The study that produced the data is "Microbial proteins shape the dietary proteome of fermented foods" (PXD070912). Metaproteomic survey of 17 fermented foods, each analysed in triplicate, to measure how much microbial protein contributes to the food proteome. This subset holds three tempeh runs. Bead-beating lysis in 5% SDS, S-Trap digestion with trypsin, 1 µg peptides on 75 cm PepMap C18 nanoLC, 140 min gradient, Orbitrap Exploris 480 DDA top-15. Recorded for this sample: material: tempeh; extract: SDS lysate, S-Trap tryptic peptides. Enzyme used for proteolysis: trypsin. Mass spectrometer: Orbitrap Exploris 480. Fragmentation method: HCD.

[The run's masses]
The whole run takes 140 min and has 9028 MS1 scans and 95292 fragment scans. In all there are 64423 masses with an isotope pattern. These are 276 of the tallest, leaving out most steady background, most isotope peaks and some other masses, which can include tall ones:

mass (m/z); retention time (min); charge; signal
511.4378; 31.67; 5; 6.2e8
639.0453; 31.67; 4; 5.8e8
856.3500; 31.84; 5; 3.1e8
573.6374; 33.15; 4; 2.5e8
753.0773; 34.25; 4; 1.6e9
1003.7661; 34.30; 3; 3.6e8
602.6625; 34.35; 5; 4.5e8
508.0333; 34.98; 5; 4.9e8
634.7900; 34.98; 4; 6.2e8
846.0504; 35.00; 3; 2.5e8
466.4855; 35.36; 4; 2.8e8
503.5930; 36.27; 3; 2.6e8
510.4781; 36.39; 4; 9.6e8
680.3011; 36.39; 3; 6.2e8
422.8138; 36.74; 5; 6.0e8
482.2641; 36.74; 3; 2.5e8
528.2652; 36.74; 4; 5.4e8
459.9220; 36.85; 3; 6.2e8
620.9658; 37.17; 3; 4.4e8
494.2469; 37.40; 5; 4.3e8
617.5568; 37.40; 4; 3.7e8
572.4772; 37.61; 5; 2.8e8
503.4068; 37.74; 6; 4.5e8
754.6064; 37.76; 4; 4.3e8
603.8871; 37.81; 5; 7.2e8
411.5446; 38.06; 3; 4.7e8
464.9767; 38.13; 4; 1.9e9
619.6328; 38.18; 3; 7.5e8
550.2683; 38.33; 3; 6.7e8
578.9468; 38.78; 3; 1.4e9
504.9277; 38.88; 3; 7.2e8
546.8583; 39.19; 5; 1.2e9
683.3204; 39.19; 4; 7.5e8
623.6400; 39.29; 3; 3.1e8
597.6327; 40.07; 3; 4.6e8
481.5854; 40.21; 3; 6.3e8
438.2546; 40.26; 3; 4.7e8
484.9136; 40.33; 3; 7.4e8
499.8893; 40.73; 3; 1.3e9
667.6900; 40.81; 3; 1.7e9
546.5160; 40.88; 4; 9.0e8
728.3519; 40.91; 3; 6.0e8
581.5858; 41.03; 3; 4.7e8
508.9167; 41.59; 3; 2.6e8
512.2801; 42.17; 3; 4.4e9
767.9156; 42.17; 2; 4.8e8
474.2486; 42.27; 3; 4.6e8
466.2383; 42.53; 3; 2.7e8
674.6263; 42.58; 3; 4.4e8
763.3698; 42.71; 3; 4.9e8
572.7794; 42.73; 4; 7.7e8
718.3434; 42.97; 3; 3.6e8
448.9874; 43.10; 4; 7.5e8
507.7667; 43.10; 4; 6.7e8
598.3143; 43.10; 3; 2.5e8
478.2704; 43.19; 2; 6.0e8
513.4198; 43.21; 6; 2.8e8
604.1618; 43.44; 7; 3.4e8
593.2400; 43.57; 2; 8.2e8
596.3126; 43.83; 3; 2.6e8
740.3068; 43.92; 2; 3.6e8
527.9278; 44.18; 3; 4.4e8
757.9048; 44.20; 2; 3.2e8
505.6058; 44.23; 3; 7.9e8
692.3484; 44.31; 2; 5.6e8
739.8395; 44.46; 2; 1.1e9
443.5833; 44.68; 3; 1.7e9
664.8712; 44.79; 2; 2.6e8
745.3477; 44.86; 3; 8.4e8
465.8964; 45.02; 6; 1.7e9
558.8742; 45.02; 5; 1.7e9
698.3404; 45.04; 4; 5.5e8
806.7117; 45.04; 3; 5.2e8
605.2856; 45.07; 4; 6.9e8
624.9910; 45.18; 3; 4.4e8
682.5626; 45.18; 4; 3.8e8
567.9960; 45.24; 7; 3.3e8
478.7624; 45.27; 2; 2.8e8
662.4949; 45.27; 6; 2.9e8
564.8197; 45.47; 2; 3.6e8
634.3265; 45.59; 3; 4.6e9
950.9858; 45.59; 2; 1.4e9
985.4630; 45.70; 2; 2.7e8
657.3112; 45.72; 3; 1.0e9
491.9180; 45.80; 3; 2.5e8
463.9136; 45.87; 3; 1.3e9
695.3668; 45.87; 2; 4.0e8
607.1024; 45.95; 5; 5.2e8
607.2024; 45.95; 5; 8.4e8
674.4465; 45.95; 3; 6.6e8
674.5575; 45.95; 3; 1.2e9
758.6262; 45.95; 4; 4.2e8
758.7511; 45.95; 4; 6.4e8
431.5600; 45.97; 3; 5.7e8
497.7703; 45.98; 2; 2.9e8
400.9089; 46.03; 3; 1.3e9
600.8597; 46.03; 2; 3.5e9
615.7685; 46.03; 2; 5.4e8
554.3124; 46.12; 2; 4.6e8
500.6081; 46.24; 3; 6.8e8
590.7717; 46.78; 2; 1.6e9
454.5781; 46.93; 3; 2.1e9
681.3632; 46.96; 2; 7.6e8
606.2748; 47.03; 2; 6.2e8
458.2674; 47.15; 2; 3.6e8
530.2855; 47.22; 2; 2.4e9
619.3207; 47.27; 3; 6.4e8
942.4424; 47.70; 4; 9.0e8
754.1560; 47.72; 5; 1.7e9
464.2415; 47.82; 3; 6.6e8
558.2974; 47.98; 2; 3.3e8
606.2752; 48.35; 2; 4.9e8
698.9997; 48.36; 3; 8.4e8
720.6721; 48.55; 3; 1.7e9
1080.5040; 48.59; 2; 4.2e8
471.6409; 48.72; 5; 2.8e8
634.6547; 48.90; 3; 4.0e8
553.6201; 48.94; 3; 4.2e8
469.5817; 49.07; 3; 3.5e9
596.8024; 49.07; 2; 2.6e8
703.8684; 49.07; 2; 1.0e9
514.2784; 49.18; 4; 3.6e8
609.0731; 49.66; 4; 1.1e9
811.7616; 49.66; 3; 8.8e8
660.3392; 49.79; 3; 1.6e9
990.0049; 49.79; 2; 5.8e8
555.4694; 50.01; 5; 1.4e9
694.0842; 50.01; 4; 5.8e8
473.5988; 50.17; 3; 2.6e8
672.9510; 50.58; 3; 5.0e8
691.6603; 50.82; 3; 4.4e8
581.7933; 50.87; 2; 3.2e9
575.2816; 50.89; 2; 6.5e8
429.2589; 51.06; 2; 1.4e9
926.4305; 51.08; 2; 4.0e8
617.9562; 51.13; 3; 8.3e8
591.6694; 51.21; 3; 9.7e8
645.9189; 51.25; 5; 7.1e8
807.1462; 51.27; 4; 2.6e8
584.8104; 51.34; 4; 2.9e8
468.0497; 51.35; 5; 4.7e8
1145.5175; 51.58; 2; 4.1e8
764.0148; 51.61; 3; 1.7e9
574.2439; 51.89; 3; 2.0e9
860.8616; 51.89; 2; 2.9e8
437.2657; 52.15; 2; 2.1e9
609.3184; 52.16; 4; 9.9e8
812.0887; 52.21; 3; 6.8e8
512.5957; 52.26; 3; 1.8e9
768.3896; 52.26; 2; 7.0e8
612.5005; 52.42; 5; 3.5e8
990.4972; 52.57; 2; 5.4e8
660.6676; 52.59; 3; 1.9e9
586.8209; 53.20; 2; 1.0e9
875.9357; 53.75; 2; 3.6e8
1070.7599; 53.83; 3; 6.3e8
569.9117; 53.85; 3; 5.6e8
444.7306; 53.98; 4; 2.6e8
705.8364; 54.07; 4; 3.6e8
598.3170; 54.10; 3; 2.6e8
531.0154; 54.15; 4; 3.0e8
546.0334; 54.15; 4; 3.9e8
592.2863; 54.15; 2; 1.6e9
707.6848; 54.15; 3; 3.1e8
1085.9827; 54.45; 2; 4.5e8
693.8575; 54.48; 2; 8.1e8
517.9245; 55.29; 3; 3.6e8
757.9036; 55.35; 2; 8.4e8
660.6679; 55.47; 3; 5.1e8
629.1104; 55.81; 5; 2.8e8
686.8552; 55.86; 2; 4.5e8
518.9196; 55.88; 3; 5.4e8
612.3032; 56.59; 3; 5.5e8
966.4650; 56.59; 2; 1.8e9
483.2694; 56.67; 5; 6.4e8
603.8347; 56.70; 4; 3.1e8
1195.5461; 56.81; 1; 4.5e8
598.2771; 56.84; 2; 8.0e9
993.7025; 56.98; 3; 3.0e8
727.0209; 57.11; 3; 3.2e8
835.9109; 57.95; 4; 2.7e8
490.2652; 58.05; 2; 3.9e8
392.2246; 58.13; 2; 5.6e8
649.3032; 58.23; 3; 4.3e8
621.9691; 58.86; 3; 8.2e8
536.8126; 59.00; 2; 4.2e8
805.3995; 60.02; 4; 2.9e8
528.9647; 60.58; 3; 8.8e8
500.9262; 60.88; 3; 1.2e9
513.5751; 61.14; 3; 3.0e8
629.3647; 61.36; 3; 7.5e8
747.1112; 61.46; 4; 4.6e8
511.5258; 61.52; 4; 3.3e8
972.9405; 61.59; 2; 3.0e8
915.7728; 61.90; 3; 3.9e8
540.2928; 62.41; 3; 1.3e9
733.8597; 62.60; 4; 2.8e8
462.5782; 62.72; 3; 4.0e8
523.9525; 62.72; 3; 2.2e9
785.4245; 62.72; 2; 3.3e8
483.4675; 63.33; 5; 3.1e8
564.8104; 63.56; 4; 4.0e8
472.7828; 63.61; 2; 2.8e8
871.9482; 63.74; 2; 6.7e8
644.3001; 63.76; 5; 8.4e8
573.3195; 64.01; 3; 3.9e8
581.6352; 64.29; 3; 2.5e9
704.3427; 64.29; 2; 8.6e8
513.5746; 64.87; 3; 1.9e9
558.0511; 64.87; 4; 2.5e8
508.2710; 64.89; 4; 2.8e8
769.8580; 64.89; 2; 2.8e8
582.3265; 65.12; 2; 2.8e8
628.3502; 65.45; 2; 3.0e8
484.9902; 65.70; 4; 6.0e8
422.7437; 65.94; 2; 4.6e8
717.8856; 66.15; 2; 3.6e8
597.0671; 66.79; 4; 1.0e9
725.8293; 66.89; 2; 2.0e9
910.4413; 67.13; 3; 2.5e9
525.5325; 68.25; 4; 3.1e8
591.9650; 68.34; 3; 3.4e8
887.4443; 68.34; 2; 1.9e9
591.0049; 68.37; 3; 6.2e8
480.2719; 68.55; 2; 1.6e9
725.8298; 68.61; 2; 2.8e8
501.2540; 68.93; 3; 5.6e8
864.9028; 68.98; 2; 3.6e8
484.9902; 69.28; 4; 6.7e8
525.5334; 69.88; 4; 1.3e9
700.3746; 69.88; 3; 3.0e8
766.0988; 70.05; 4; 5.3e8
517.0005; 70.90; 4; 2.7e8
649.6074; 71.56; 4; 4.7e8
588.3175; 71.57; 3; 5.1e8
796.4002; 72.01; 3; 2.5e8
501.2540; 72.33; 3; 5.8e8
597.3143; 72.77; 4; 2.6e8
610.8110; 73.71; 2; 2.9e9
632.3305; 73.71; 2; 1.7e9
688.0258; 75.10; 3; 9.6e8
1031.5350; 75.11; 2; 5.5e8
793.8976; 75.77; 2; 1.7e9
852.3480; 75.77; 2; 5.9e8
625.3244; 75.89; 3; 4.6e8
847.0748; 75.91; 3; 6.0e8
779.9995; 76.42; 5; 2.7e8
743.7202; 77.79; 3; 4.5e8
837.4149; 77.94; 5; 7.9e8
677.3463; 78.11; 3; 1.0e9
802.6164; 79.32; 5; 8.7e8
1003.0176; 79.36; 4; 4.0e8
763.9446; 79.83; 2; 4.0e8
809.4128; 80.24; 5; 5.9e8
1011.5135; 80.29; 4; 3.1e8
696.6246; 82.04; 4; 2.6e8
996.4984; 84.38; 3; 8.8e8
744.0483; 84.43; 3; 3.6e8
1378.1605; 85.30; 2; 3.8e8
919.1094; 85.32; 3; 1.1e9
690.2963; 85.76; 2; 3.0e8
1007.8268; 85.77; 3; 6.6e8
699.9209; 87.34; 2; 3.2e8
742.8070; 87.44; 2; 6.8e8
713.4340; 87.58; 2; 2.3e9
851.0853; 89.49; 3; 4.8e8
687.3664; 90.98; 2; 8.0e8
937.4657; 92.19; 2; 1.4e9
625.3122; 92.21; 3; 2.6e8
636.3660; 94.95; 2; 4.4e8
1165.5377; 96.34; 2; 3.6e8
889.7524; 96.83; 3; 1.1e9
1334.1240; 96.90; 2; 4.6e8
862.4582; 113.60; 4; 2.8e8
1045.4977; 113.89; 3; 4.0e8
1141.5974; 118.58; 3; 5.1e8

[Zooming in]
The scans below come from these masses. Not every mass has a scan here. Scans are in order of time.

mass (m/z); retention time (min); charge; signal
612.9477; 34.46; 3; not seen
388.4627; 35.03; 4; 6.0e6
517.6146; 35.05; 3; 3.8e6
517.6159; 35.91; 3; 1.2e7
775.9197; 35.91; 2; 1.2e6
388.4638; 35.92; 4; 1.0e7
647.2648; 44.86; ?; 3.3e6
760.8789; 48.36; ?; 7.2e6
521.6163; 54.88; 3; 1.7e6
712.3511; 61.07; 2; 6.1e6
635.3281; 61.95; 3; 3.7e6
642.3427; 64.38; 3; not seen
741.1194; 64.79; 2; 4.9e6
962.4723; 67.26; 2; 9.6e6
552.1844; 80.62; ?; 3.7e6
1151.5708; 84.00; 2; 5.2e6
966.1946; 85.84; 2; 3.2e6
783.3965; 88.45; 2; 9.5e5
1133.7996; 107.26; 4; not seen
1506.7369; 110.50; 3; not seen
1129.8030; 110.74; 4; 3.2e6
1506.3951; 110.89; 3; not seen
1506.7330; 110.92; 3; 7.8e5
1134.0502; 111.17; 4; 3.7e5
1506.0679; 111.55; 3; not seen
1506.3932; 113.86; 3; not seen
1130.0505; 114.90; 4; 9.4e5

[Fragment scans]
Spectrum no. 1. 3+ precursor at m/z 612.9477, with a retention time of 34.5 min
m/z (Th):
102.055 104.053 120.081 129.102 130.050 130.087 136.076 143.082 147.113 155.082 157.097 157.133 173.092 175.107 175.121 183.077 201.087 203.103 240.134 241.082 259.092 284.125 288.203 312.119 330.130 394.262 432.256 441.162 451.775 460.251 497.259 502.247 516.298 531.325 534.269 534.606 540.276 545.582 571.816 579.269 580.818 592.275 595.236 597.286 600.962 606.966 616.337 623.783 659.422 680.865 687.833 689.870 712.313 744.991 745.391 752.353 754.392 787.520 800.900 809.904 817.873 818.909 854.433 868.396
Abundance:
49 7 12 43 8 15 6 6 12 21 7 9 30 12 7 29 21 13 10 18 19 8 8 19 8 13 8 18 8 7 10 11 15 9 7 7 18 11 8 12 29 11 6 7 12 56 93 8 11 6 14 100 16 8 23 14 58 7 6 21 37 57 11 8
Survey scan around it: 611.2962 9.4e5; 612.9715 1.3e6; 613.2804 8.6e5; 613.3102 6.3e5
Peptide matches:
1) TTMEKGGEYKDYSAEK, probability 0.99
Assigned peaks: E immonium (102.055); M immonium (104.053); y_1-H2O (129.102); y_1-NH3 (130.087); Y immonium (136.076); y_1 (147.113); a_2 (175.107); b_2 (203.103); y_14+++ (545.582); y_15+++ (579.269); y_5 (597.286); y_11++ (623.783); y_12++ (687.833); y_6 (712.313); y_13++ (752.353); y_14++ (817.873); y_15++ (868.396)
Probably co-isolated: EAEEFAEEDKKVKER/3 at m/z 612.97, with y_1 (175.121); b_2 (201.087); b_3 (330.130); y_3 (432.256); y_4 (531.325); y_5 (659.422); y_6 (787.520)

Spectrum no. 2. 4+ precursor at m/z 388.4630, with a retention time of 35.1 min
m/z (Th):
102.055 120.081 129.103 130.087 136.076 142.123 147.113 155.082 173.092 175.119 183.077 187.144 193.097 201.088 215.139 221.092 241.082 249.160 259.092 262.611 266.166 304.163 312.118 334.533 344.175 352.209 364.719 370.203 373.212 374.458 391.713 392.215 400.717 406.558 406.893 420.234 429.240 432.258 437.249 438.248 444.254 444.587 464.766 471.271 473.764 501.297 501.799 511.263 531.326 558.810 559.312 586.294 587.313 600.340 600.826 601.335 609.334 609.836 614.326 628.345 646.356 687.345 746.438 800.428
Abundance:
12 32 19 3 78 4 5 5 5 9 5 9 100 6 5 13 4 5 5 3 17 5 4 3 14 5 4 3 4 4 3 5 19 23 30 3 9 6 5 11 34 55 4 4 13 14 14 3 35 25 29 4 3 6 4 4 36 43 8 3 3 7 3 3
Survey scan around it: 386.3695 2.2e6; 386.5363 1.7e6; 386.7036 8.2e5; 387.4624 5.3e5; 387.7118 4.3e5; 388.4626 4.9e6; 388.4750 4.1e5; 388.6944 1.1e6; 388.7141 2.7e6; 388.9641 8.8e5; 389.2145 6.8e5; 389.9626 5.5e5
Peptide matches:
1) GYLTDKARDVKER, probability 0.99
Assigned peaks: E immonium (102.055); Y immonium (136.076); y_1 (175.119); internal-LT-CO (187.144); a_2 (193.097); internal-LT (215.139); b_2 (221.092); y_4++ (266.166); y_2 (304.163); y_8+++ (334.533); y_10+++ (406.558); y_10+++ isotope (406.893); y_3 (432.258); y_7++ (437.249); y_11+++ (444.254); internal-DKAR (471.271); y_8++ (501.297); y_8++ isotope (501.799); y_4 (531.326); y_9++ (558.810); y_9++ isotope (559.312); y_10-NH3++ (600.826); y_10++ (609.334); y_10++ isotope (609.836); y_5-H2O (628.345); y_5 (646.356)

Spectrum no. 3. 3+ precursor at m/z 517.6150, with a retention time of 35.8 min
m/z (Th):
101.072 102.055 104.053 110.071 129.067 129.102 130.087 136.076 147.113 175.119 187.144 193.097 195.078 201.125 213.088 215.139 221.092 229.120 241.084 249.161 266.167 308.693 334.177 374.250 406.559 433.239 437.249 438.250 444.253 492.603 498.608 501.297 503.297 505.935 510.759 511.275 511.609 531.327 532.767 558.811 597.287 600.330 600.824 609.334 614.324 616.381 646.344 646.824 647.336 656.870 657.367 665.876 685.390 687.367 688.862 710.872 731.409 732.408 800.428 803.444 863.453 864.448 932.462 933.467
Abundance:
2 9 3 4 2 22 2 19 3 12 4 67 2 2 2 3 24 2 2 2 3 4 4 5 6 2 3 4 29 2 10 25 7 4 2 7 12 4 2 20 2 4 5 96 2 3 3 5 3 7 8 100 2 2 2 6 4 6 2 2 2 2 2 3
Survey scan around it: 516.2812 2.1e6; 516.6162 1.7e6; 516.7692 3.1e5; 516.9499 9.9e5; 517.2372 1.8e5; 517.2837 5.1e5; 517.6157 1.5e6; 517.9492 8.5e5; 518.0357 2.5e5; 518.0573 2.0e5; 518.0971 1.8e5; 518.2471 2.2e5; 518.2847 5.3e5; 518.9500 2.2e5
The same neutral mass as scan 2, at another charge. Shared peaks include that scan's y_4, y_4++, y_7++, y_8++, y_9++, y_10++, y_10+++ and y_11+++.
Peptide matches:
1) GYLTDKARDVKER, probability 0.99
Assigned peaks: E immonium (102.055); Y immonium (136.076); y_1 (175.119); internal-LT-CO (187.144); a_2 (193.097); internal-LT (215.139); b_2 (221.092); y_4++ (266.167); b_3 (334.177); y_10+++ (406.559); y_7++ (437.249); y_11+++ (444.253); y_12+++ (498.608); y_8++ (501.297); b_9++ (510.759); prec-H2O+++ (511.609); y_4 (531.327); y_9++ (558.811); y_10-H2O++ (600.330); y_10-NH3++ (600.824); y_10++ (609.334); y_11-H2O++ (656.870); y_11-NH3++ (657.367); y_11++ (665.876); b_12++ (688.862)
Probably co-isolated: KKVEAEMDLEAKR/3 at m/z 516.28, with y_3 (374.250); y_4 (503.297); y_5 (616.381); b_6 (685.390); y_6 (731.409)

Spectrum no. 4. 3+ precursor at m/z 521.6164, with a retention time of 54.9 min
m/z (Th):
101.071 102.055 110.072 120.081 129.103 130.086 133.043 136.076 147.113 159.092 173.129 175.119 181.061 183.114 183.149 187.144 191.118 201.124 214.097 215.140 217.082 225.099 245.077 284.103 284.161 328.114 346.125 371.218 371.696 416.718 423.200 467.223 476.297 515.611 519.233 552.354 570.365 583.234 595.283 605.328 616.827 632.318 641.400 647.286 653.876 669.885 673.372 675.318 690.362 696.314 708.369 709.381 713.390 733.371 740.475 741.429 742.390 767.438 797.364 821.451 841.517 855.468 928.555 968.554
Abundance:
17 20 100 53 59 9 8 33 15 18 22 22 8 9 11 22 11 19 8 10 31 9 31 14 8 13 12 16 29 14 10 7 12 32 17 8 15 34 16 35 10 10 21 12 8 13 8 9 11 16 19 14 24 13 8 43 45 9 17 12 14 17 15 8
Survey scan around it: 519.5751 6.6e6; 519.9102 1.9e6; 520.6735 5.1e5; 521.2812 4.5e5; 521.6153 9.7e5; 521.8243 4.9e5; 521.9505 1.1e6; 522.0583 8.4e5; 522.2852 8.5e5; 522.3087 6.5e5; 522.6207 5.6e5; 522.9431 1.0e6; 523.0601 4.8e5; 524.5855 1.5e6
Peptide matches:
1) HSELQLLHESLTR, probability 0.99
Assigned peaks: Q immonium (101.071); E immonium (102.055); H immonium (110.072); y_1 (175.119); b_2 (225.099); y_6++ (371.696); b_4 (467.223); prec-H2O+++ (515.611); b_5 (595.283); y_5 (605.328); y_11++ (669.885); b_6-H2O (690.362); b_6 (708.369); y_12++ (713.390); y_6 (742.390); b_7 (821.451); y_7 (855.468); y_8 (968.554)

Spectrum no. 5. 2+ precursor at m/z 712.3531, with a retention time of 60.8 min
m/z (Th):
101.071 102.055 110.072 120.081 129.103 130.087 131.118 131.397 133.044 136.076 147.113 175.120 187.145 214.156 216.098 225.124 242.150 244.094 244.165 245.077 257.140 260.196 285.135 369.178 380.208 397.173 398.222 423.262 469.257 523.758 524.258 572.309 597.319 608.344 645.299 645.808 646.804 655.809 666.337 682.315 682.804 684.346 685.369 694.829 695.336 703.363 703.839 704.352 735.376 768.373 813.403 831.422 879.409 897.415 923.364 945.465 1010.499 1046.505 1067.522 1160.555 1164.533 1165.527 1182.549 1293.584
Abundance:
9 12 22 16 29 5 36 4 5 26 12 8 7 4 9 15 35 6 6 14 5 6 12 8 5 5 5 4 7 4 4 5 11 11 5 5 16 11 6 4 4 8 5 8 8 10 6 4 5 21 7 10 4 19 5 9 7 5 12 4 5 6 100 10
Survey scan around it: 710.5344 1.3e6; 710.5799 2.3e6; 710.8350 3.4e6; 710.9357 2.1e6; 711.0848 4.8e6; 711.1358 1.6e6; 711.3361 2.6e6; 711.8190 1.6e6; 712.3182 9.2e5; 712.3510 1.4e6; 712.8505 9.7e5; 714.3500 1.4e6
Peptide matches:
1) LQN(deam)GLEC(cam)GGAYLK, probability 0.75
2) LQN(deam)GLEC(cam)GGAYIK, probability 0.25
Assigned peaks (best match): Q immonium (101.071); E immonium (102.055); y_1-H2O (129.103); y_1-NH3 (130.087); C(cam) immonium (133.044); Y immonium (136.076); y_1 (147.113); a_2 (214.156); internal-QN(deam)-CO (216.098); b_2-NH3 (225.124); b_2 (242.150); internal-QN(deam) (244.094); y_2 (260.196); b_4-NH3 (397.173); y_3 (423.262); y_6 (608.344); y_12-H2O++ (646.804); y_12++ (655.809); prec-NH3++ (703.839); y_7 (768.373); y_8-H2O (879.409); y_8 (897.415); y_9 (1010.499); y_10 (1067.522); y_11-H2O (1164.533); y_11-NH3 (1165.527); y_11 (1182.549); y_12-NH3 (1293.584)

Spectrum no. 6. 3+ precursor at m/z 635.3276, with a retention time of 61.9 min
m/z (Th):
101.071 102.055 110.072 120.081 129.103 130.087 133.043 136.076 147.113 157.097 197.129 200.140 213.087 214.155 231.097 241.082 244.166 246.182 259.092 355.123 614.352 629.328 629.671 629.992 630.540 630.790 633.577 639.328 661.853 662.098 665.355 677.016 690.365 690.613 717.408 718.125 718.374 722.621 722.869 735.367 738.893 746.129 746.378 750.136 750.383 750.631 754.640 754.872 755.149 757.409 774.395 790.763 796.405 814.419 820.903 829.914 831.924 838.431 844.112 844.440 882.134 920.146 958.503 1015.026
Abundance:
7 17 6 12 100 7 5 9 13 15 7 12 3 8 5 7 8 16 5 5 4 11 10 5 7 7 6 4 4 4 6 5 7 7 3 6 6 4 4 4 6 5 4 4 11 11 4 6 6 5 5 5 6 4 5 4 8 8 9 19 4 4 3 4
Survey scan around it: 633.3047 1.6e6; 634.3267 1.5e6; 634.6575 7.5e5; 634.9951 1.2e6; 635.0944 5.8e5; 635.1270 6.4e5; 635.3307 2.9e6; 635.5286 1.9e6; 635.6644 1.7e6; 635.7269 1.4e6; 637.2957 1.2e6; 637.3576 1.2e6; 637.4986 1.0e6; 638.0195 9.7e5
Peptide matches:
1) QLADFDQQQIKVEDVK, probability 0.90
Assigned peaks: a_1 (101.071); E immonium (102.055); F immonium (120.081); y_1-H2O (129.103); y_1-NH3 (130.087); y_1 (147.113); a_2 (214.155); y_2 (246.182); prec-H2O+++ (629.328); y_11++ (665.355); y_12++ (738.893); y_13++ (796.405); b_14-H2O++ (820.903); b_14++ (829.914); y_14++ (831.924)

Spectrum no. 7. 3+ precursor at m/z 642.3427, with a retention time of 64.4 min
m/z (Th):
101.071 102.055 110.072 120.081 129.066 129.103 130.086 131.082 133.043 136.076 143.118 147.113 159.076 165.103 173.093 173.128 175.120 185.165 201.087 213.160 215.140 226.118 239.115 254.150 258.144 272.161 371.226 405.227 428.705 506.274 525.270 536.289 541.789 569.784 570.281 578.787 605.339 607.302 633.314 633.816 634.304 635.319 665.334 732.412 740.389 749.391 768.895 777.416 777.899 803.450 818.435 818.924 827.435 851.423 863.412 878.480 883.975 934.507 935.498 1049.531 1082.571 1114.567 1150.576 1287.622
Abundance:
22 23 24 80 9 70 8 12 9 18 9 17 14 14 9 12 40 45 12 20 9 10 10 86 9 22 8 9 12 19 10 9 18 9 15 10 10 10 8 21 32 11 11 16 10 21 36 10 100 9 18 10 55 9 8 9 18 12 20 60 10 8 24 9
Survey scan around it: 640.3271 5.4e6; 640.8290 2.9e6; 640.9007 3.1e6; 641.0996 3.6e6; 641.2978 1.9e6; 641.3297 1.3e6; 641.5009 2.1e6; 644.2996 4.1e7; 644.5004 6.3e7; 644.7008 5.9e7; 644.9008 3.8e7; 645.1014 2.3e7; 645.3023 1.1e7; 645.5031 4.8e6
Peptide matches:
1) GTLVGPLHTPTSVENFQK, probability 0.99
Assigned peaks: Q immonium (101.071); E immonium (102.055); H immonium (110.072); F immonium (120.081); y_1-H2O (129.103); y_1-NH3 (130.086); a_2 (131.082); y_1 (147.113); b_2 (159.076); internal-LV-CO (185.165); internal-LV (213.160); internal-TL (215.140); internal-HT (239.115); b_3-H2O (254.150); y_2-NH3 (258.144); b_3 (272.161); b_4 (371.226); internal-GPLH (405.227); y_9++ (525.270); y_4 (536.289); y_11-H2O++ (635.319); y_5 (665.334); y_13-H2O++ (740.389); y_13++ (749.391); y_14-H2O++ (768.895); y_14++ (777.899); y_15-H2O++ (818.435); y_15-NH3++ (818.924); y_15++ (827.435); y_7 (851.423); y_16++ (883.975); y_17++ (934.507); y_9 (1049.531); y_10 (1150.576); y_11 (1287.622)

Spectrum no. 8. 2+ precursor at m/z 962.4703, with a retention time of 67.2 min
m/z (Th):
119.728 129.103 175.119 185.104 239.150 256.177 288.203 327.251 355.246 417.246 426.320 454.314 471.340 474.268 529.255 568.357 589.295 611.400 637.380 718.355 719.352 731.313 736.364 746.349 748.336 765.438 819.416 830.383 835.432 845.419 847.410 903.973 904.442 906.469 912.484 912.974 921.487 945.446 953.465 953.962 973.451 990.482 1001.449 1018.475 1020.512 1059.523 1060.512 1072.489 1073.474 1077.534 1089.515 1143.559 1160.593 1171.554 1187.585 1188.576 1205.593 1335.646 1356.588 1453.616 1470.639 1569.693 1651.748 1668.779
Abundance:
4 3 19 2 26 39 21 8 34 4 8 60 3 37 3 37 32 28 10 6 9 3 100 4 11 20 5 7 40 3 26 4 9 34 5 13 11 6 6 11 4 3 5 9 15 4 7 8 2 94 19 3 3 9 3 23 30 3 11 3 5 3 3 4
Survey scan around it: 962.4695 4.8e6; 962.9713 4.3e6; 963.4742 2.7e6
Peptide matches:
1) VRVVNC(triox)QGNAVFDGELR, probability 0.90
Assigned peaks: y_1 (175.119); b_2-NH3 (239.150); b_2 (256.177); y_2 (288.203); a_3 (327.251); b_3 (355.246); y_3 (417.246); a_4 (426.320); b_4 (454.314); y_4 (474.268); b_5 (568.357); y_5 (589.295); y_6-H2O (718.355); b_6 (719.352); y_6 (736.364); a_7 (819.416); b_7-NH3 (830.383); y_7 (835.432); b_7 (847.410); y_8 (906.469); prec-H2O++ (953.465); prec-NH3++ (953.962); a_9 (990.482); b_9-NH3 (1001.449); b_9 (1018.475); y_9 (1020.512); y_10-H2O (1059.523); y_10-NH3 (1060.512); b_10-NH3 (1072.489); y_10 (1077.534); b_10 (1089.515); a_11 (1160.593); b_11-NH3 (1171.554); y_11-H2O (1187.585); b_11 (1188.576); y_11 (1205.593); b_12 (1335.646); y_12 (1356.588); y_13-NH3 (1453.616); y_13 (1470.639); y_14 (1569.693); y_15-NH3 (1651.748); y_15 (1668.779)

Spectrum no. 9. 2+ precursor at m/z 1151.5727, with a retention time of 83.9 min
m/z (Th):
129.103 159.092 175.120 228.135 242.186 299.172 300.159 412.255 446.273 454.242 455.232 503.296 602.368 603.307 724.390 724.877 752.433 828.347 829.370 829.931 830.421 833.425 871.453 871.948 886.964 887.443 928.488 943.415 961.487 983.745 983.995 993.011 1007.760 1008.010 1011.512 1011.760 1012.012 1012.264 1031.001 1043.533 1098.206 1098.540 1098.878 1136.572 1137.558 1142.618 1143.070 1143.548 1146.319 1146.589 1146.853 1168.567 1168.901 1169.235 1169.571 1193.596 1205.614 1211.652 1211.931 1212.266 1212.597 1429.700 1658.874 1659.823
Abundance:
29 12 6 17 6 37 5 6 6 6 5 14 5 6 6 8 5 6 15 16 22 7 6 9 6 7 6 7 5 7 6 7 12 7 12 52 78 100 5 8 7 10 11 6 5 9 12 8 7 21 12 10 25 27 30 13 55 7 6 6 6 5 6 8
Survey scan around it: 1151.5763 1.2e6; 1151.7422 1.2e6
Peptide matches:
1) IETWNPNNKPFQC(cam)AGVALSR, probability 0.85
Assigned peaks: W immonium (159.092); y_1 (175.120); internal-AGV (228.135); internal-AGVA (299.172); y_4 (446.273); internal-PNNK (454.242); y_6 (602.368); y_11++ (603.307); y_13++ (724.390); y_15++ (829.931); y_8 (833.425); y_16++ (886.964); y_9 (961.487); b_18-H2O++ (1012.012); prec-NH3++ (1143.070); y_11 (1205.614); y_15 (1658.874)

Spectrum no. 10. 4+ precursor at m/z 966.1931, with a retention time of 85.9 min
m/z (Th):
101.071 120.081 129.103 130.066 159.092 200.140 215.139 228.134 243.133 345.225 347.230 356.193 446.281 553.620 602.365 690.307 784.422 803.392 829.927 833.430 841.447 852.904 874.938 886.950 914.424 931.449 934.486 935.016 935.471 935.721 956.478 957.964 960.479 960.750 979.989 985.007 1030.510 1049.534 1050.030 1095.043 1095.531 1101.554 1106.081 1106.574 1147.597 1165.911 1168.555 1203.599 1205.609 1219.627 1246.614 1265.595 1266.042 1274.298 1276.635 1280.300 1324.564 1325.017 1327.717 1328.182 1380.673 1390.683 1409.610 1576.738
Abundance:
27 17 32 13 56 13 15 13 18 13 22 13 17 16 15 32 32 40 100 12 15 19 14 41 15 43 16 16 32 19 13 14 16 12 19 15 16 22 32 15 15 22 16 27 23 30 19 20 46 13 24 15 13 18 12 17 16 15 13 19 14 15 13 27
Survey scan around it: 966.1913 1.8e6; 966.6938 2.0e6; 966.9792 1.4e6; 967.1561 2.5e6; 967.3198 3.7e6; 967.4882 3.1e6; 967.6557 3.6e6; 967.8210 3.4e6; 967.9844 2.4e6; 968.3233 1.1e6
Peptide matches:
1) EYNDYKLVFC(cam)PQQAEDN(deam)KC(cam)EDIGIQIDDDGIR, probability 0.25
2) EYNDYKLVFC(cam)PQQAEDNKC(cam)EDIGIQIDDDGIR isolated at M+1, probability 0.20
3) EYN(deam)DYKLVFC(cam)PQQAEDNKC(cam)EDIGIQIDDDGIR, probability 0.15
4) EYNDYKLVFC(cam)PQ(deam)QAEDNKC(cam)EDIGIQIDDDGIR, probability 0.10
Assigned peaks (best match): Q immonium (101.071); F immonium (120.081); y_3 (345.225); y_6 (690.307); y_7 (803.392); y_8-NH3 (914.424); y_8 (931.449); y_10 (1101.554); b_21++ (1324.564); b_23++ (1409.610)

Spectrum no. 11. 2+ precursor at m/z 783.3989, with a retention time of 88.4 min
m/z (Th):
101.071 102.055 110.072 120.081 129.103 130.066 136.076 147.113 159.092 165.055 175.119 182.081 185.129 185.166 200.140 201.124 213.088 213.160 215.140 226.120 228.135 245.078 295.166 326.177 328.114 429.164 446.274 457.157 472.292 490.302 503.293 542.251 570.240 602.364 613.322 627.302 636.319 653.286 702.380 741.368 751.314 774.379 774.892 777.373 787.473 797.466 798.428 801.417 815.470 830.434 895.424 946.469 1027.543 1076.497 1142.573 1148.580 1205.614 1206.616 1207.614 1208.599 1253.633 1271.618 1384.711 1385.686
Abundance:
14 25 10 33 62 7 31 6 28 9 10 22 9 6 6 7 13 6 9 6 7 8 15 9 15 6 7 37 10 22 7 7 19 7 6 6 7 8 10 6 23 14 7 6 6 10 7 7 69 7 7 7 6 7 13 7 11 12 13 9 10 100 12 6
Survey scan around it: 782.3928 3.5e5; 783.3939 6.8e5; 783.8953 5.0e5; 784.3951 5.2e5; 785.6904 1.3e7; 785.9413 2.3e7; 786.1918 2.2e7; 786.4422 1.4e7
Peptide matches:
1) KFLTPDIPDDEIY, probability 0.90
Assigned peaks: E immonium (102.055); F immonium (120.081); Y immonium (136.076); y_1 (182.081); internal-PD (213.088); internal-LT (215.140); internal-DE (245.078); y_2 (295.166); internal-PDD (328.114); internal-PDDE (457.157); b_4-H2O (472.292); b_4 (490.302); internal-PDDEI (570.240); b_11-H2O++ (627.302); b_11++ (636.319); b_6 (702.380); y_6 (751.314); prec-H2O++ (774.379); prec-NH3++ (774.892); a_7 (787.473); b_7-H2O (797.466); b_7-NH3 (798.428); b_7 (815.470); b_9 (1027.543); y_9 (1076.497); b_10 (1142.573); b_11 (1271.618); b_12 (1384.711)

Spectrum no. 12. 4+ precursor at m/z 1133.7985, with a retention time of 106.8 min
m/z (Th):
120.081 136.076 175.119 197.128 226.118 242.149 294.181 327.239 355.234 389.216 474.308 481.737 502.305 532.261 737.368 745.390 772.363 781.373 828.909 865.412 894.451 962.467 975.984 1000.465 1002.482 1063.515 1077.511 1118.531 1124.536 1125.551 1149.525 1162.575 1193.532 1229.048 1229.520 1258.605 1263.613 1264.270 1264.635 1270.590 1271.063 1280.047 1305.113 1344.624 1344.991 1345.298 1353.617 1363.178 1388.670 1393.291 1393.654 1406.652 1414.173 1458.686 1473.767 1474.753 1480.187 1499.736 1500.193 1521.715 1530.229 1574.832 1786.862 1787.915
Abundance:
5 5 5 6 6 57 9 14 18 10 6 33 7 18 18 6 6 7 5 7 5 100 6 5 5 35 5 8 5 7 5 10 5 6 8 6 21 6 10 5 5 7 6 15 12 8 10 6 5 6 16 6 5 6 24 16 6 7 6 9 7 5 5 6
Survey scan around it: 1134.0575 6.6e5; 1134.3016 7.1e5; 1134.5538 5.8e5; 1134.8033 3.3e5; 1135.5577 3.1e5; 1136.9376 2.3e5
Peptide matches:
1) GALIFGDAPNNM(ox)QQFHNQDIFHDLAFTPLTVTPQGEYNVR, probability 0.90
Assigned peaks: F immonium (120.081); Y immonium (136.076); y_1 (175.119); internal-PQ (226.118); b_3 (242.149); a_4 (327.239); b_4 (355.234); a_5 (474.308); y_8++ (481.737); b_5 (502.305); y_9++ (532.261); y_6 (737.368); b_8 (745.390); y_7 (865.412); y_8 (962.467); b_18++ (1000.465); y_9 (1063.515); y_10 (1162.575); y_22-NH3++ (1258.605); y_11 (1263.613); y_13 (1473.767); b_27-NH3++ (1521.715); b_27++ (1530.229); y_14 (1574.832)

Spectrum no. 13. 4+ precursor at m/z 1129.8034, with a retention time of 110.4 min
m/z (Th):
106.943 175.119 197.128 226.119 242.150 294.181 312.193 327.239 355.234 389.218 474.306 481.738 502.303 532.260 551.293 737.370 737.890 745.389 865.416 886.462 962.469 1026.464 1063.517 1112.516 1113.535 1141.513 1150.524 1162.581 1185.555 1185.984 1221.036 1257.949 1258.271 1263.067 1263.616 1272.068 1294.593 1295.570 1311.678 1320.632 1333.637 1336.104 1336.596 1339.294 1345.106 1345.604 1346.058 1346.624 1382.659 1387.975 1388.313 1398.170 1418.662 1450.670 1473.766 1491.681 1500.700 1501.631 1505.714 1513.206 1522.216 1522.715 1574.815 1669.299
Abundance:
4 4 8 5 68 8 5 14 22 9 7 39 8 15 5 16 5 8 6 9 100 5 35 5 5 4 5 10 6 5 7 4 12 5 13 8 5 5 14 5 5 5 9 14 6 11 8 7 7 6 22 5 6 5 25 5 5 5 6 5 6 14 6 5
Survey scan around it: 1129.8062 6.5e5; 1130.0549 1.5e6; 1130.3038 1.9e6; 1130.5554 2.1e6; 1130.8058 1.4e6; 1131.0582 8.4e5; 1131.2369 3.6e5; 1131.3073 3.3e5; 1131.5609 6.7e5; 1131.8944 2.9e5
Relative to scan 12, the neutral mass is about 15.98 Da lighter. Shared peaks include scan 12's y_7, y_8, y_8++, y_9, y_9++, y_10, y_13 and y_14. Shifted by that mass, divided by the ion's charge: scan 12's b_27++ to 1522.216.
Peptide matches:
1) GALIFGDAPNNMQQFHNQDIFHDLAFTPLTVTPQGEYNVR, probability 0.90
Assigned peaks: y_1 (175.119); internal-PQ (226.119); b_3 (242.150); internal-TPL-H2O (294.181); internal-TPL (312.193); a_4 (327.239); b_4 (355.234); a_5 (474.306); y_8++ (481.738); b_5 (502.303); y_9++ (532.260); y_4 (551.293); b_8 (745.389); y_7 (865.416); y_8 (962.469); y_9 (1063.517); y_10 (1162.581); y_32+++ (1257.949); y_36+++ (1387.975); y_36+++ isotope (1388.313); y_13 (1473.766); b_27-H2O++ (1513.206); b_27++ (1522.216); b_27++ isotope (1522.715); y_14 (1574.815); b_30-NH3++ (1669.299)

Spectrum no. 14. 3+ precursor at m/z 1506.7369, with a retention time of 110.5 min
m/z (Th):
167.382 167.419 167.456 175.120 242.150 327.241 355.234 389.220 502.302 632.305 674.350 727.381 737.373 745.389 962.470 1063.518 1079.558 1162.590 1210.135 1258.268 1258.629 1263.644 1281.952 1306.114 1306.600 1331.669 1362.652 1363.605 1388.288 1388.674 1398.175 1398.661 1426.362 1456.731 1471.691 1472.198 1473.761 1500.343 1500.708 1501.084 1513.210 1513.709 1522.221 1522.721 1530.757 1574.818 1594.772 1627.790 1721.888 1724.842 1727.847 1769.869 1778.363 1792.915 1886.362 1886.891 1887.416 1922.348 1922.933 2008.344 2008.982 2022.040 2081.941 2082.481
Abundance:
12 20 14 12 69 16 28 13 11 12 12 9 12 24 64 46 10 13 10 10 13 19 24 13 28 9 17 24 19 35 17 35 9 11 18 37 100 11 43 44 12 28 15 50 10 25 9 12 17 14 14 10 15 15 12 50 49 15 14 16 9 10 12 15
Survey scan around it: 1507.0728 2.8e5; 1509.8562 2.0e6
Peptide matches:
1) GALIFGDAPNNMQQFHNQ(deam)DIFHDLAFTPLTVTPQGEYNVR isolated at M+1, probability 0.90
Assigned peaks: y_1 (175.120); b_3 (242.150); a_4 (327.241); b_4 (355.234); b_5 (502.302); b_7 (674.350); b_8-H2O (727.381); b_8 (745.389); y_8 (962.470); y_9 (1063.518); y_19++ (1079.558); y_10 (1162.590); y_22-NH3++ (1258.629); y_11 (1263.644); b_23++ (1306.600); y_23++ (1331.669); y_24++ (1388.674); b_25++ (1398.661); y_13-NH3 (1456.731); b_26++ (1472.198); y_13 (1473.761); prec-NH3+++ (1500.708); b_27-H2O++ (1513.709); y_26-NH3++ (1522.221); b_27++ (1522.721); y_26++ (1530.757); y_14 (1574.818); y_27++ (1594.772); b_29++ (1627.790); y_15 (1721.888); b_31++ (1727.847); b_32-NH3++ (1769.869); b_32++ (1778.363); y_16 (1792.915); y_32++ (1886.891); y_36++ (2081.941)

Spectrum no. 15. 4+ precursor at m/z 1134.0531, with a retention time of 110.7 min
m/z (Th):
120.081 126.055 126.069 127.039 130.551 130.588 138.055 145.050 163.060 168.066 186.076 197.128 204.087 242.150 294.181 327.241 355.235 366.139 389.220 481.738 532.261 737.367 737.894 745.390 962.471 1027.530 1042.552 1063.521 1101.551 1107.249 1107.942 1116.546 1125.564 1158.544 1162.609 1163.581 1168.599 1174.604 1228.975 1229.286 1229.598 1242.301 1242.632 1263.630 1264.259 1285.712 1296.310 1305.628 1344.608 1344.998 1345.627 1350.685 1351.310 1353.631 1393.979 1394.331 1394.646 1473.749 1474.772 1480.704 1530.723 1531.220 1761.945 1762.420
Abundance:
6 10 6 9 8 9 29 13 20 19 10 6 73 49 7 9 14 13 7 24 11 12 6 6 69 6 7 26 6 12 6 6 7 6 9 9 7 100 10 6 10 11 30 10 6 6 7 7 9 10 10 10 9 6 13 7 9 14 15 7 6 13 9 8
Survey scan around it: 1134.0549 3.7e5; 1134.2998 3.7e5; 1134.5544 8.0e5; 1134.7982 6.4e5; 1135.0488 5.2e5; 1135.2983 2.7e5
Peptide matches:
1) GALIFGDAPNNM(ox)QQFHNQDIFHDLAFTPLTVTPQGEYNVR isolated at M+1, probability 0.45
Assigned peaks: F immonium (120.081); b_3 (242.150); a_4 (327.241); b_4 (355.235); y_8++ (481.738); y_9++ (532.261); y_6 (737.367); b_8 (745.390); y_8 (962.471); y_9 (1063.521); y_11 (1263.630); b_13 (1345.627); y_13 (1473.749)

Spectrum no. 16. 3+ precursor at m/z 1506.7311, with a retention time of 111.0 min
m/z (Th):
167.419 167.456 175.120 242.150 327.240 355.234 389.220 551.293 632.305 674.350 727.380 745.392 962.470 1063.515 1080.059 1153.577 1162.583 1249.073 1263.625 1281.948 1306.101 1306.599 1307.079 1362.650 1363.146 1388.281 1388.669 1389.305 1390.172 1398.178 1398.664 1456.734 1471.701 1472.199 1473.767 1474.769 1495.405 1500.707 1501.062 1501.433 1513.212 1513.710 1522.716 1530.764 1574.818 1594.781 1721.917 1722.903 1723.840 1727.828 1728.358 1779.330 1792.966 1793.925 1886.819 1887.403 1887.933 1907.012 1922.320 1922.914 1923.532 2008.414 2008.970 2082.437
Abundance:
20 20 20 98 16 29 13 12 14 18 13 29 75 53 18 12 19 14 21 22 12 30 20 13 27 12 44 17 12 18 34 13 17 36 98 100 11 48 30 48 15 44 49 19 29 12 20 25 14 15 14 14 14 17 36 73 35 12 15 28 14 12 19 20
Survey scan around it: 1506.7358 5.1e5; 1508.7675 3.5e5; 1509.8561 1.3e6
Peptide matches:
1) GALIFGDAPNN(deam)MQQFHNQDIFHDLAFTPLTVTPQGEYNVR isolated at M+1, probability 0.65
2) GALIFGDAPN(deam)NMQQFHN(deam)QDIFHDLAFTPLTVTPQGEYNVR, probability 0.05
Assigned peaks (best match): y_1 (175.120); b_3 (242.150); a_4 (327.240); b_4 (355.234); y_4 (551.293); b_7 (674.350); b_8-H2O (727.380); b_8 (745.392); y_8 (962.470); y_9 (1063.515); y_10 (1162.583); b_22++ (1249.073); y_11 (1263.625); b_23++ (1306.599); b_24++ (1363.146); b_25++ (1398.664); y_25++ (1456.734); b_26++ (1472.199); y_13 (1473.767); y_13 isotope (1474.769); prec-NH3+++ (1500.707); b_27-H2O++ (1513.710); b_27++ (1522.716); y_14 (1574.818); y_15 (1721.917); y_29++ (1723.840); b_31++ (1727.828); y_35++ (2008.414)

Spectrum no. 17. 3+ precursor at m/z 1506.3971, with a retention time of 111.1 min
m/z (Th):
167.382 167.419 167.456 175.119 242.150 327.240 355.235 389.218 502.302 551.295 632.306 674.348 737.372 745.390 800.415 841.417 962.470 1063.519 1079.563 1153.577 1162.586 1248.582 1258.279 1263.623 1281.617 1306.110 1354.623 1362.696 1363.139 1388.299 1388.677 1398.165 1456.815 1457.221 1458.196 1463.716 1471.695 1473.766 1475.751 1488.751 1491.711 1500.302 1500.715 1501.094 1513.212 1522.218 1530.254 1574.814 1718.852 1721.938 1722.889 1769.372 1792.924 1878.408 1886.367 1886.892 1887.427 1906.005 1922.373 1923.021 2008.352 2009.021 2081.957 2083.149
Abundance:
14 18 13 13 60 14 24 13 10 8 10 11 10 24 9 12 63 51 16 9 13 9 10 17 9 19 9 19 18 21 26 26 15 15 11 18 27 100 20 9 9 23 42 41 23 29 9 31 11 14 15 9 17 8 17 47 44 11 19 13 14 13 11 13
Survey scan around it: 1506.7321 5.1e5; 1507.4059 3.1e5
Peptide matches:
1) GALIFGDAPNNMQQFHN(deam)QDIFHDLAFTPLTVTPQGEYNVR, probability 0.35
2) GALIFGDAPNNMQQFHNQ(deam)DIFHDLAFTPLTVTPQGEYNVR, probability 0.10
3) GALIFGDAPNNMQQFHNQDIFHDLAFTPLTVTPQGEYNVR isolated at M+1, probability 0.10
4) GALIFGDAPN(deam)NMQQFHNQDIFHDLAFTPLTVTPQGEYNVR, probability 0.10
Assigned peaks (best match): y_1 (175.119); b_3 (242.150); a_4 (327.240); b_4 (355.235); b_5 (502.302); y_4 (551.295); b_7 (674.348); b_8 (745.390); y_8 (962.470); y_9 (1063.519); y_19++ (1079.563); y_10 (1162.586); y_11 (1263.623); b_24-NH3++ (1354.623); b_24++ (1363.139); y_24++ (1388.677); y_25++ (1457.221); y_38+++ (1463.716); y_13 (1473.766); prec-NH3+++ (1500.715); y_26-NH3++ (1522.218); y_14 (1574.814); b_31-H2O++ (1718.852); b_32-H2O++ (1769.372); y_16 (1792.924); y_32-NH3++ (1878.408); y_32++ (1886.892); y_17 (1906.005); y_36++ (2081.957)

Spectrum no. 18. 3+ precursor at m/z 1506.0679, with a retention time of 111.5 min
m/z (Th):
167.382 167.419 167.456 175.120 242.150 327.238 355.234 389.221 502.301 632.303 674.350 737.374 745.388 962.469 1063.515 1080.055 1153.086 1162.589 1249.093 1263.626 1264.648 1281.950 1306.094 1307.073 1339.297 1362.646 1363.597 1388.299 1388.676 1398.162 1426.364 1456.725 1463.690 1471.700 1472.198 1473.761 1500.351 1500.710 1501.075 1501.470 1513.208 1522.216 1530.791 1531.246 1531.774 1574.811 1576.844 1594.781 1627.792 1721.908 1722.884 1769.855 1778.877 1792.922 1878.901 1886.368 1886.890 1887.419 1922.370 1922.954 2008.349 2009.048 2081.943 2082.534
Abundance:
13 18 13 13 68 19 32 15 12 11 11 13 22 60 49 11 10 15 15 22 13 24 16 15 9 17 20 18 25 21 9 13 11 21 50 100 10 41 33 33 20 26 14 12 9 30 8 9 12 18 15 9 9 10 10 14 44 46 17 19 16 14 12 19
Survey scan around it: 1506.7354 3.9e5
Same neutral mass as scan 13, in a different charge state. Recurring here: that scan's b_8, b_27++, y_1, y_8, y_9, y_10, y_13 and y_14.
Peptide matches:
1) GALIFGDAPNNMQQFHNQDIFHDLAFTPLTVTPQGEYNVR, probability 0.90
Assigned peaks: y_1 (175.120); b_3 (242.150); a_4 (327.238); b_4 (355.234); b_5 (502.301); b_7 (674.350); y_13++ (737.374); b_8 (745.388); y_8 (962.469); y_9 (1063.515); y_20++ (1153.086); y_10 (1162.589); y_11 (1263.626); b_23++ (1306.094); b_24++ (1362.646); b_25++ (1398.162); y_25++ (1456.725); b_26++ (1471.700); b_26++ isotope (1472.198); y_13 (1473.761); b_27-H2O++ (1513.208); b_27++ (1522.216); y_14 (1574.811); y_15 (1721.908); y_16 (1792.922); y_32++ (1886.368); b_19-NH3 (2081.943)

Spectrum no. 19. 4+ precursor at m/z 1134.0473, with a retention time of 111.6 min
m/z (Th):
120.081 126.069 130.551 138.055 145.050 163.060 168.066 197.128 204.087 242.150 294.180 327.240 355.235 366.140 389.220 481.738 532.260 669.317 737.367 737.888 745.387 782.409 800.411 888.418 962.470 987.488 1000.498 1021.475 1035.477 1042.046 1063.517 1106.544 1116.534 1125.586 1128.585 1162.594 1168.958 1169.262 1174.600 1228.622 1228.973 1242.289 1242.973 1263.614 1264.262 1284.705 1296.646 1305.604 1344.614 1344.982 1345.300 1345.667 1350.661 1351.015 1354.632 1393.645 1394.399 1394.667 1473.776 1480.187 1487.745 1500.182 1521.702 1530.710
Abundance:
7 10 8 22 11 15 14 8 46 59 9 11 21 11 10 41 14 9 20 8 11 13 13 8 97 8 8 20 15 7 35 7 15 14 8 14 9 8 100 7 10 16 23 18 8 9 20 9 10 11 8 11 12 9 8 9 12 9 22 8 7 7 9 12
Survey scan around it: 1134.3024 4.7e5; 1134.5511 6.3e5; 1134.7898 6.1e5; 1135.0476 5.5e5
Peptide matches:
1) GALIFGDAPN(deam)NM(ox)QQFHNQDIFHDLAFTPLTVTPQGEYNVR, probability 0.20
2) GALIFGDAPNN(deam)M(ox)QQFHNQDIFHDLAFTPLTVTPQGEYNVR, probability 0.20
3) GALIFGDAPNNM(ox)QQFHN(deam)QDIFHDLAFTPLTVTPQGEYNVR, probability 0.20
4) GALIFGDAPNNM(ox)Q(deam)QFHNQDIFHDLAFTPLTVTPQGEYNVR, probability 0.05
Assigned peaks (best match): F immonium (120.081); b_3 (242.150); a_4 (327.240); b_4 (355.235); y_8++ (481.738); y_9++ (532.260); y_6 (737.367); b_8 (745.387); y_8 (962.470); y_9 (1063.517); y_10 (1162.594); y_11 (1263.614); y_35+++ (1344.614); y_36+++ (1393.645); y_13 (1473.776); b_26++ (1480.187); b_27-H2O++ (1521.702); b_27++ (1530.710)

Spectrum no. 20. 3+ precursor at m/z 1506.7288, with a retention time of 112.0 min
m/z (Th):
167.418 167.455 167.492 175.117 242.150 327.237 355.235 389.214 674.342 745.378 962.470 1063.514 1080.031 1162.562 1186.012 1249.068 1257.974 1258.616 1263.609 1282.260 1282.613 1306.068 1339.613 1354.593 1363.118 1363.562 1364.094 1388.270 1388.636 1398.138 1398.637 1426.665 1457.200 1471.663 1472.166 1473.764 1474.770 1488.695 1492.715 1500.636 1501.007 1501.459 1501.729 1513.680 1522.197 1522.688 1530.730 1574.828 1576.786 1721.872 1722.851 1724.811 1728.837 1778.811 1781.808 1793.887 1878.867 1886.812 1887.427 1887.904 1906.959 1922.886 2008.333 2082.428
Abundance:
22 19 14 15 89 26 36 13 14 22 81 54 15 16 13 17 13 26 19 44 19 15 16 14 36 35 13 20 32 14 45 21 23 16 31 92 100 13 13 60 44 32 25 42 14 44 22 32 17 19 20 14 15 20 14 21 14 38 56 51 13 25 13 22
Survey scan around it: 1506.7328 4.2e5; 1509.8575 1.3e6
Peptide matches:
1) GALIFGDAPNNMQQ(deam)FHN(deam)QDIFHDLAFTPLTVTPQGEYNVR, probability 0.25
2) GALIFGDAPNNMQ(deam)QFHN(deam)QDIFHDLAFTPLTVTPQGEYNVR, probability 0.25
3) GALIFGDAPNN(deam)MQQFHN(deam)QDIFHDLAFTPLTVTPQGEYNVR, probability 0.10
4) GALIFGDAPNNMQQ(deam)FHNQ(deam)DIFHDLAFTPLTVTPQGEYNVR, probability 0.10
Assigned peaks (best match): y_1 (175.117); b_3 (242.150); a_4 (327.237); b_4 (355.235); b_7 (674.342); b_8 (745.378); y_8 (962.470); y_9 (1063.514); y_10 (1162.562); y_22-NH3++ (1258.616); y_11 (1263.609); b_24-H2O++ (1354.593); y_25++ (1457.200); y_13 (1473.764); y_13 isotope (1474.770); prec-NH3+++ (1501.007); y_26-NH3++ (1522.197); y_26-NH3++ isotope (1522.688); y_26++ (1530.730); y_14 (1574.828); y_15 (1721.872); y_29++ (1724.811); b_32++ (1778.811); y_30++ (1781.808); y_32-NH3++ (1878.867); y_33++ (1922.886); y_36++ (2082.428)

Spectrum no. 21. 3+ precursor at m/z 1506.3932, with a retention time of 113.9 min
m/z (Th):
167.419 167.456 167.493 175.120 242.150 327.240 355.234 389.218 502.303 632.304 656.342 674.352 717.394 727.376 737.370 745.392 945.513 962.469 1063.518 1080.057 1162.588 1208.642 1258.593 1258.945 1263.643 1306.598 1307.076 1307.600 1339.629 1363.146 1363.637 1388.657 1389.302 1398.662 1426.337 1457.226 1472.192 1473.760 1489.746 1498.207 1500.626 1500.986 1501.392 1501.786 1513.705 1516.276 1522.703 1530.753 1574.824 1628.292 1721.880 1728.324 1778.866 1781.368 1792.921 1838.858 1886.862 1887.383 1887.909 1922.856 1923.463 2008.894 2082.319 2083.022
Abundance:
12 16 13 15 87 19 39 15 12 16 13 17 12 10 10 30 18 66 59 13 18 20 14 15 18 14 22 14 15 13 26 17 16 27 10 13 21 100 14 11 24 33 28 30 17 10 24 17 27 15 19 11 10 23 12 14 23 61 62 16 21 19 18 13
Compared with scan 13, the neutral mass is about 0.97 Da heavier. Recurring here: that scan's b_5, b_8, y_1, y_8, y_9, y_10, y_13 and y_14. Moved by the same mass, divided by the ion's charge: that scan's b_27++ to 1522.703.
Peptide matches:
1) GALIFGDAPNNMQQFHN(deam)QDIFHDLAFTPLTVTPQGEYNVR, probability 0.60
2) GALIFGDAPNNMQQFHNQ(deam)DIFHDLAFTPLTVTPQGEYNVR, probability 0.20
Assigned peaks (best match): y_1 (175.120); b_3 (242.150); a_4 (327.240); b_4 (355.234); b_5 (502.303); b_7-H2O (656.342); b_7 (674.352); a_8 (717.394); b_8-H2O (727.376); y_6 (737.370); b_8 (745.392); y_8 (962.469); y_9 (1063.518); y_10 (1162.588); y_11 (1263.643); b_23++ (1306.598); b_24++ (1363.146); b_24++ isotope (1363.637); y_24++ (1388.657); b_25++ (1398.662); y_25++ (1457.226); b_26++ (1472.192); y_13 (1473.760); b_27-H2O++ (1513.705); b_27++ (1522.703); y_26++ (1530.753); y_14 (1574.824); y_15 (1721.880); y_30++ (1781.368); y_16 (1792.921); b_17-H2O (1838.858); y_32++ (1886.862)

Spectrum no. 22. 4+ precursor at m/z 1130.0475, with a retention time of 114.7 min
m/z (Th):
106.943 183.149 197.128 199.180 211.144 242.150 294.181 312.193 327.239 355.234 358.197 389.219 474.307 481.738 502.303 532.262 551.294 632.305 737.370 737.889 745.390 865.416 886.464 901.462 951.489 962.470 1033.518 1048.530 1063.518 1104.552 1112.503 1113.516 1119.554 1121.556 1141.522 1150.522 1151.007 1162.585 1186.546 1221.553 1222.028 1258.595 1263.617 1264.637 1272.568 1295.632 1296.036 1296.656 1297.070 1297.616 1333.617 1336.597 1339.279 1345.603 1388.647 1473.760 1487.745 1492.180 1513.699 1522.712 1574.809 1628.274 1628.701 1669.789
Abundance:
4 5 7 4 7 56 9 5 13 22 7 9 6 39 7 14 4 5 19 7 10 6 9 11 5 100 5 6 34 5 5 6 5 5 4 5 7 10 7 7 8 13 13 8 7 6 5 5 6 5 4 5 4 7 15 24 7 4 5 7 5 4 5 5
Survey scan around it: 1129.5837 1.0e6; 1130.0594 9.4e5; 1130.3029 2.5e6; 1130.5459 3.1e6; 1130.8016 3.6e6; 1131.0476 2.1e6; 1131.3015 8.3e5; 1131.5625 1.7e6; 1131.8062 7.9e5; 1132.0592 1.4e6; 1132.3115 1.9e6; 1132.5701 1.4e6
Peptide matches:
1) GALIFGDAPNN(deam)MQQFHNQDIFHDLAFTPLTVTPQGEYNVR, probability 0.20
2) GALIFGDAPN(deam)NMQQFHNQDIFHDLAFTPLTVTPQGEYNVR, probability 0.20
3) GALIFGDAPNNMQQFHN(deam)QDIFHDLAFTPLTVTPQGEYNVR, probability 0.20
4) GALIFGDAPNNMQ(deam)QFHNQDIFHDLAFTPLTVTPQGEYNVR, probability 0.05
Assigned peaks (best match): internal-PL-CO (183.149); internal-PL (211.144); b_3 (242.150); internal-TPL-H2O (294.181); internal-TPL (312.193); a_4 (327.239); b_4 (355.234); a_5 (474.307); y_8++ (481.738); b_5 (502.303); y_9++ (532.262); y_4 (551.294); b_8 (745.390); y_7 (865.416); y_8 (962.470); y_9 (1063.518); y_10 (1162.585); y_13 (1473.760); b_27-H2O++ (1513.699); b_27++ (1522.712); y_14 (1574.809); b_30-NH3++ (1669.789)

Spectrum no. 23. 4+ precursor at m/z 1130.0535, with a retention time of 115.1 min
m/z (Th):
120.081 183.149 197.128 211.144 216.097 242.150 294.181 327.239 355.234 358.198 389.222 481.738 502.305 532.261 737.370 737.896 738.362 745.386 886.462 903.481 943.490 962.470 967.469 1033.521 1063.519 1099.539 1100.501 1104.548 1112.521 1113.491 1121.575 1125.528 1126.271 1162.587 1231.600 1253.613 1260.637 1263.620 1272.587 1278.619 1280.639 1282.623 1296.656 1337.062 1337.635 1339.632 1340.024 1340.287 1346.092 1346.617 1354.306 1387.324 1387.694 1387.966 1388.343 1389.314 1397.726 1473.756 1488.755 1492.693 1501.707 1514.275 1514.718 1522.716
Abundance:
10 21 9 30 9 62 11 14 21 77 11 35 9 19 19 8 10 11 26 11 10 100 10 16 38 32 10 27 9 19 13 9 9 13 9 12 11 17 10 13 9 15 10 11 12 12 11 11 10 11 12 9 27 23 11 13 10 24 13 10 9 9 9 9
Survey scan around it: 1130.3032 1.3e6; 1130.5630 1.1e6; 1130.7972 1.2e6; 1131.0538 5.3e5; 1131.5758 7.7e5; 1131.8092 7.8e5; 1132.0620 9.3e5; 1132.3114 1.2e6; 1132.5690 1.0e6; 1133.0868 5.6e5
Peptide matches:
1) GALIFGDAPNNMQQFHNQDIFHDLAFTPLTVTPQGEYNVR isolated at M+1, probability 0.50
2) GALIFGDAPN(deam)NMQQFHNQDIFHDLAFTPLTVTPQGEYNVR, probability 0.10
3) GALIFGDAPNN(deam)MQQFHNQDIFHDLAFTPLTVTPQGEYNVR, probability 0.10
4) GALIFGDAPNNMQQFHN(deam)QDIFHDLAFTPLTVTPQGEYNVR, probability 0.10
Assigned peaks (best match): F immonium (120.081); b_3 (242.150); a_4 (327.239); b_4 (355.234); y_8++ (481.738); b_5 (502.305); y_9++ (532.261); b_8 (745.386); y_8 (962.470); y_9 (1063.519); y_10 (1162.587); y_11 (1263.620); y_13 (1473.756)

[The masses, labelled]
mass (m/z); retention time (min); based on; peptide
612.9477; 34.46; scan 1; TTMEKGGEYKDYSAEK
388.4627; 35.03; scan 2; GYLTDKARDVKER
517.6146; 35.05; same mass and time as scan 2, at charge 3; GYLTDKARDVKER
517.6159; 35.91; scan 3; GYLTDKARDVKER
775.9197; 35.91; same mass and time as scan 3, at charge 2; GYLTDKARDVKER
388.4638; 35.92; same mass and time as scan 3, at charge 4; GYLTDKARDVKER
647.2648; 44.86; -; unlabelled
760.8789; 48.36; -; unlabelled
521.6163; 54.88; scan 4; HSELQLLHESLTR
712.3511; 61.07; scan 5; LQN(deam)GLEC(cam)GGAYLK (I or L uncertain)
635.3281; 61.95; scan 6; QLADFDQQQIKVEDVK
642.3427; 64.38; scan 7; GTLVGPLHTPTSVENFQK
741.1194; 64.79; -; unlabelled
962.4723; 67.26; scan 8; VRVVNC(triox)QGNAVFDGELR
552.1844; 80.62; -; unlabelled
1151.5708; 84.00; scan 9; IETWNPNNKPFQC(cam)AGVALSR
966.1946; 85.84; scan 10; EYNDYKLVFC(cam)PQQAEDN(deam)KC(cam)EDIGIQIDDDGIR (only a guess)
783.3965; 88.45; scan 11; KFLTPDIPDDEIY
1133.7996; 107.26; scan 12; GALIFGDAPNNM(ox)QQFHNQDIFHDLAFTPLTVTPQGEYNVR
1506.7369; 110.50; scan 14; GALIFGDAPNNMQQFHNQ(deam)DIFHDLAFTPLTVTPQGEYNVR isolated at M+1
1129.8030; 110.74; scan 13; GALIFGDAPNNMQQFHNQDIFHDLAFTPLTVTPQGEYNVR
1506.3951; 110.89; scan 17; GALIFGDAPNNMQQFHN(deam)QDIFHDLAFTPLTVTPQGEYNVR (only a guess)
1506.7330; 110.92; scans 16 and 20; GALIFGDAPNN(deam)MQQFHNQDIFHDLAFTPLTVTPQGEYNVR isolated at M+1 (uncertain)
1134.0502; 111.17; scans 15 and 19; GALIFGDAPNNM(ox)QQFHNQDIFHDLAFTPLTVTPQGEYNVR isolated at M+1 (only a guess)
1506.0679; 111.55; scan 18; GALIFGDAPNNMQQFHNQDIFHDLAFTPLTVTPQGEYNVR
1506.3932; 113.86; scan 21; GALIFGDAPNNMQQFHN(deam)QDIFHDLAFTPLTVTPQGEYNVR (uncertain)
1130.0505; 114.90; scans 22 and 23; GALIFGDAPNNMQQFHNQDIFHDLAFTPLTVTPQGEYNVR isolated at M+1 (uncertain)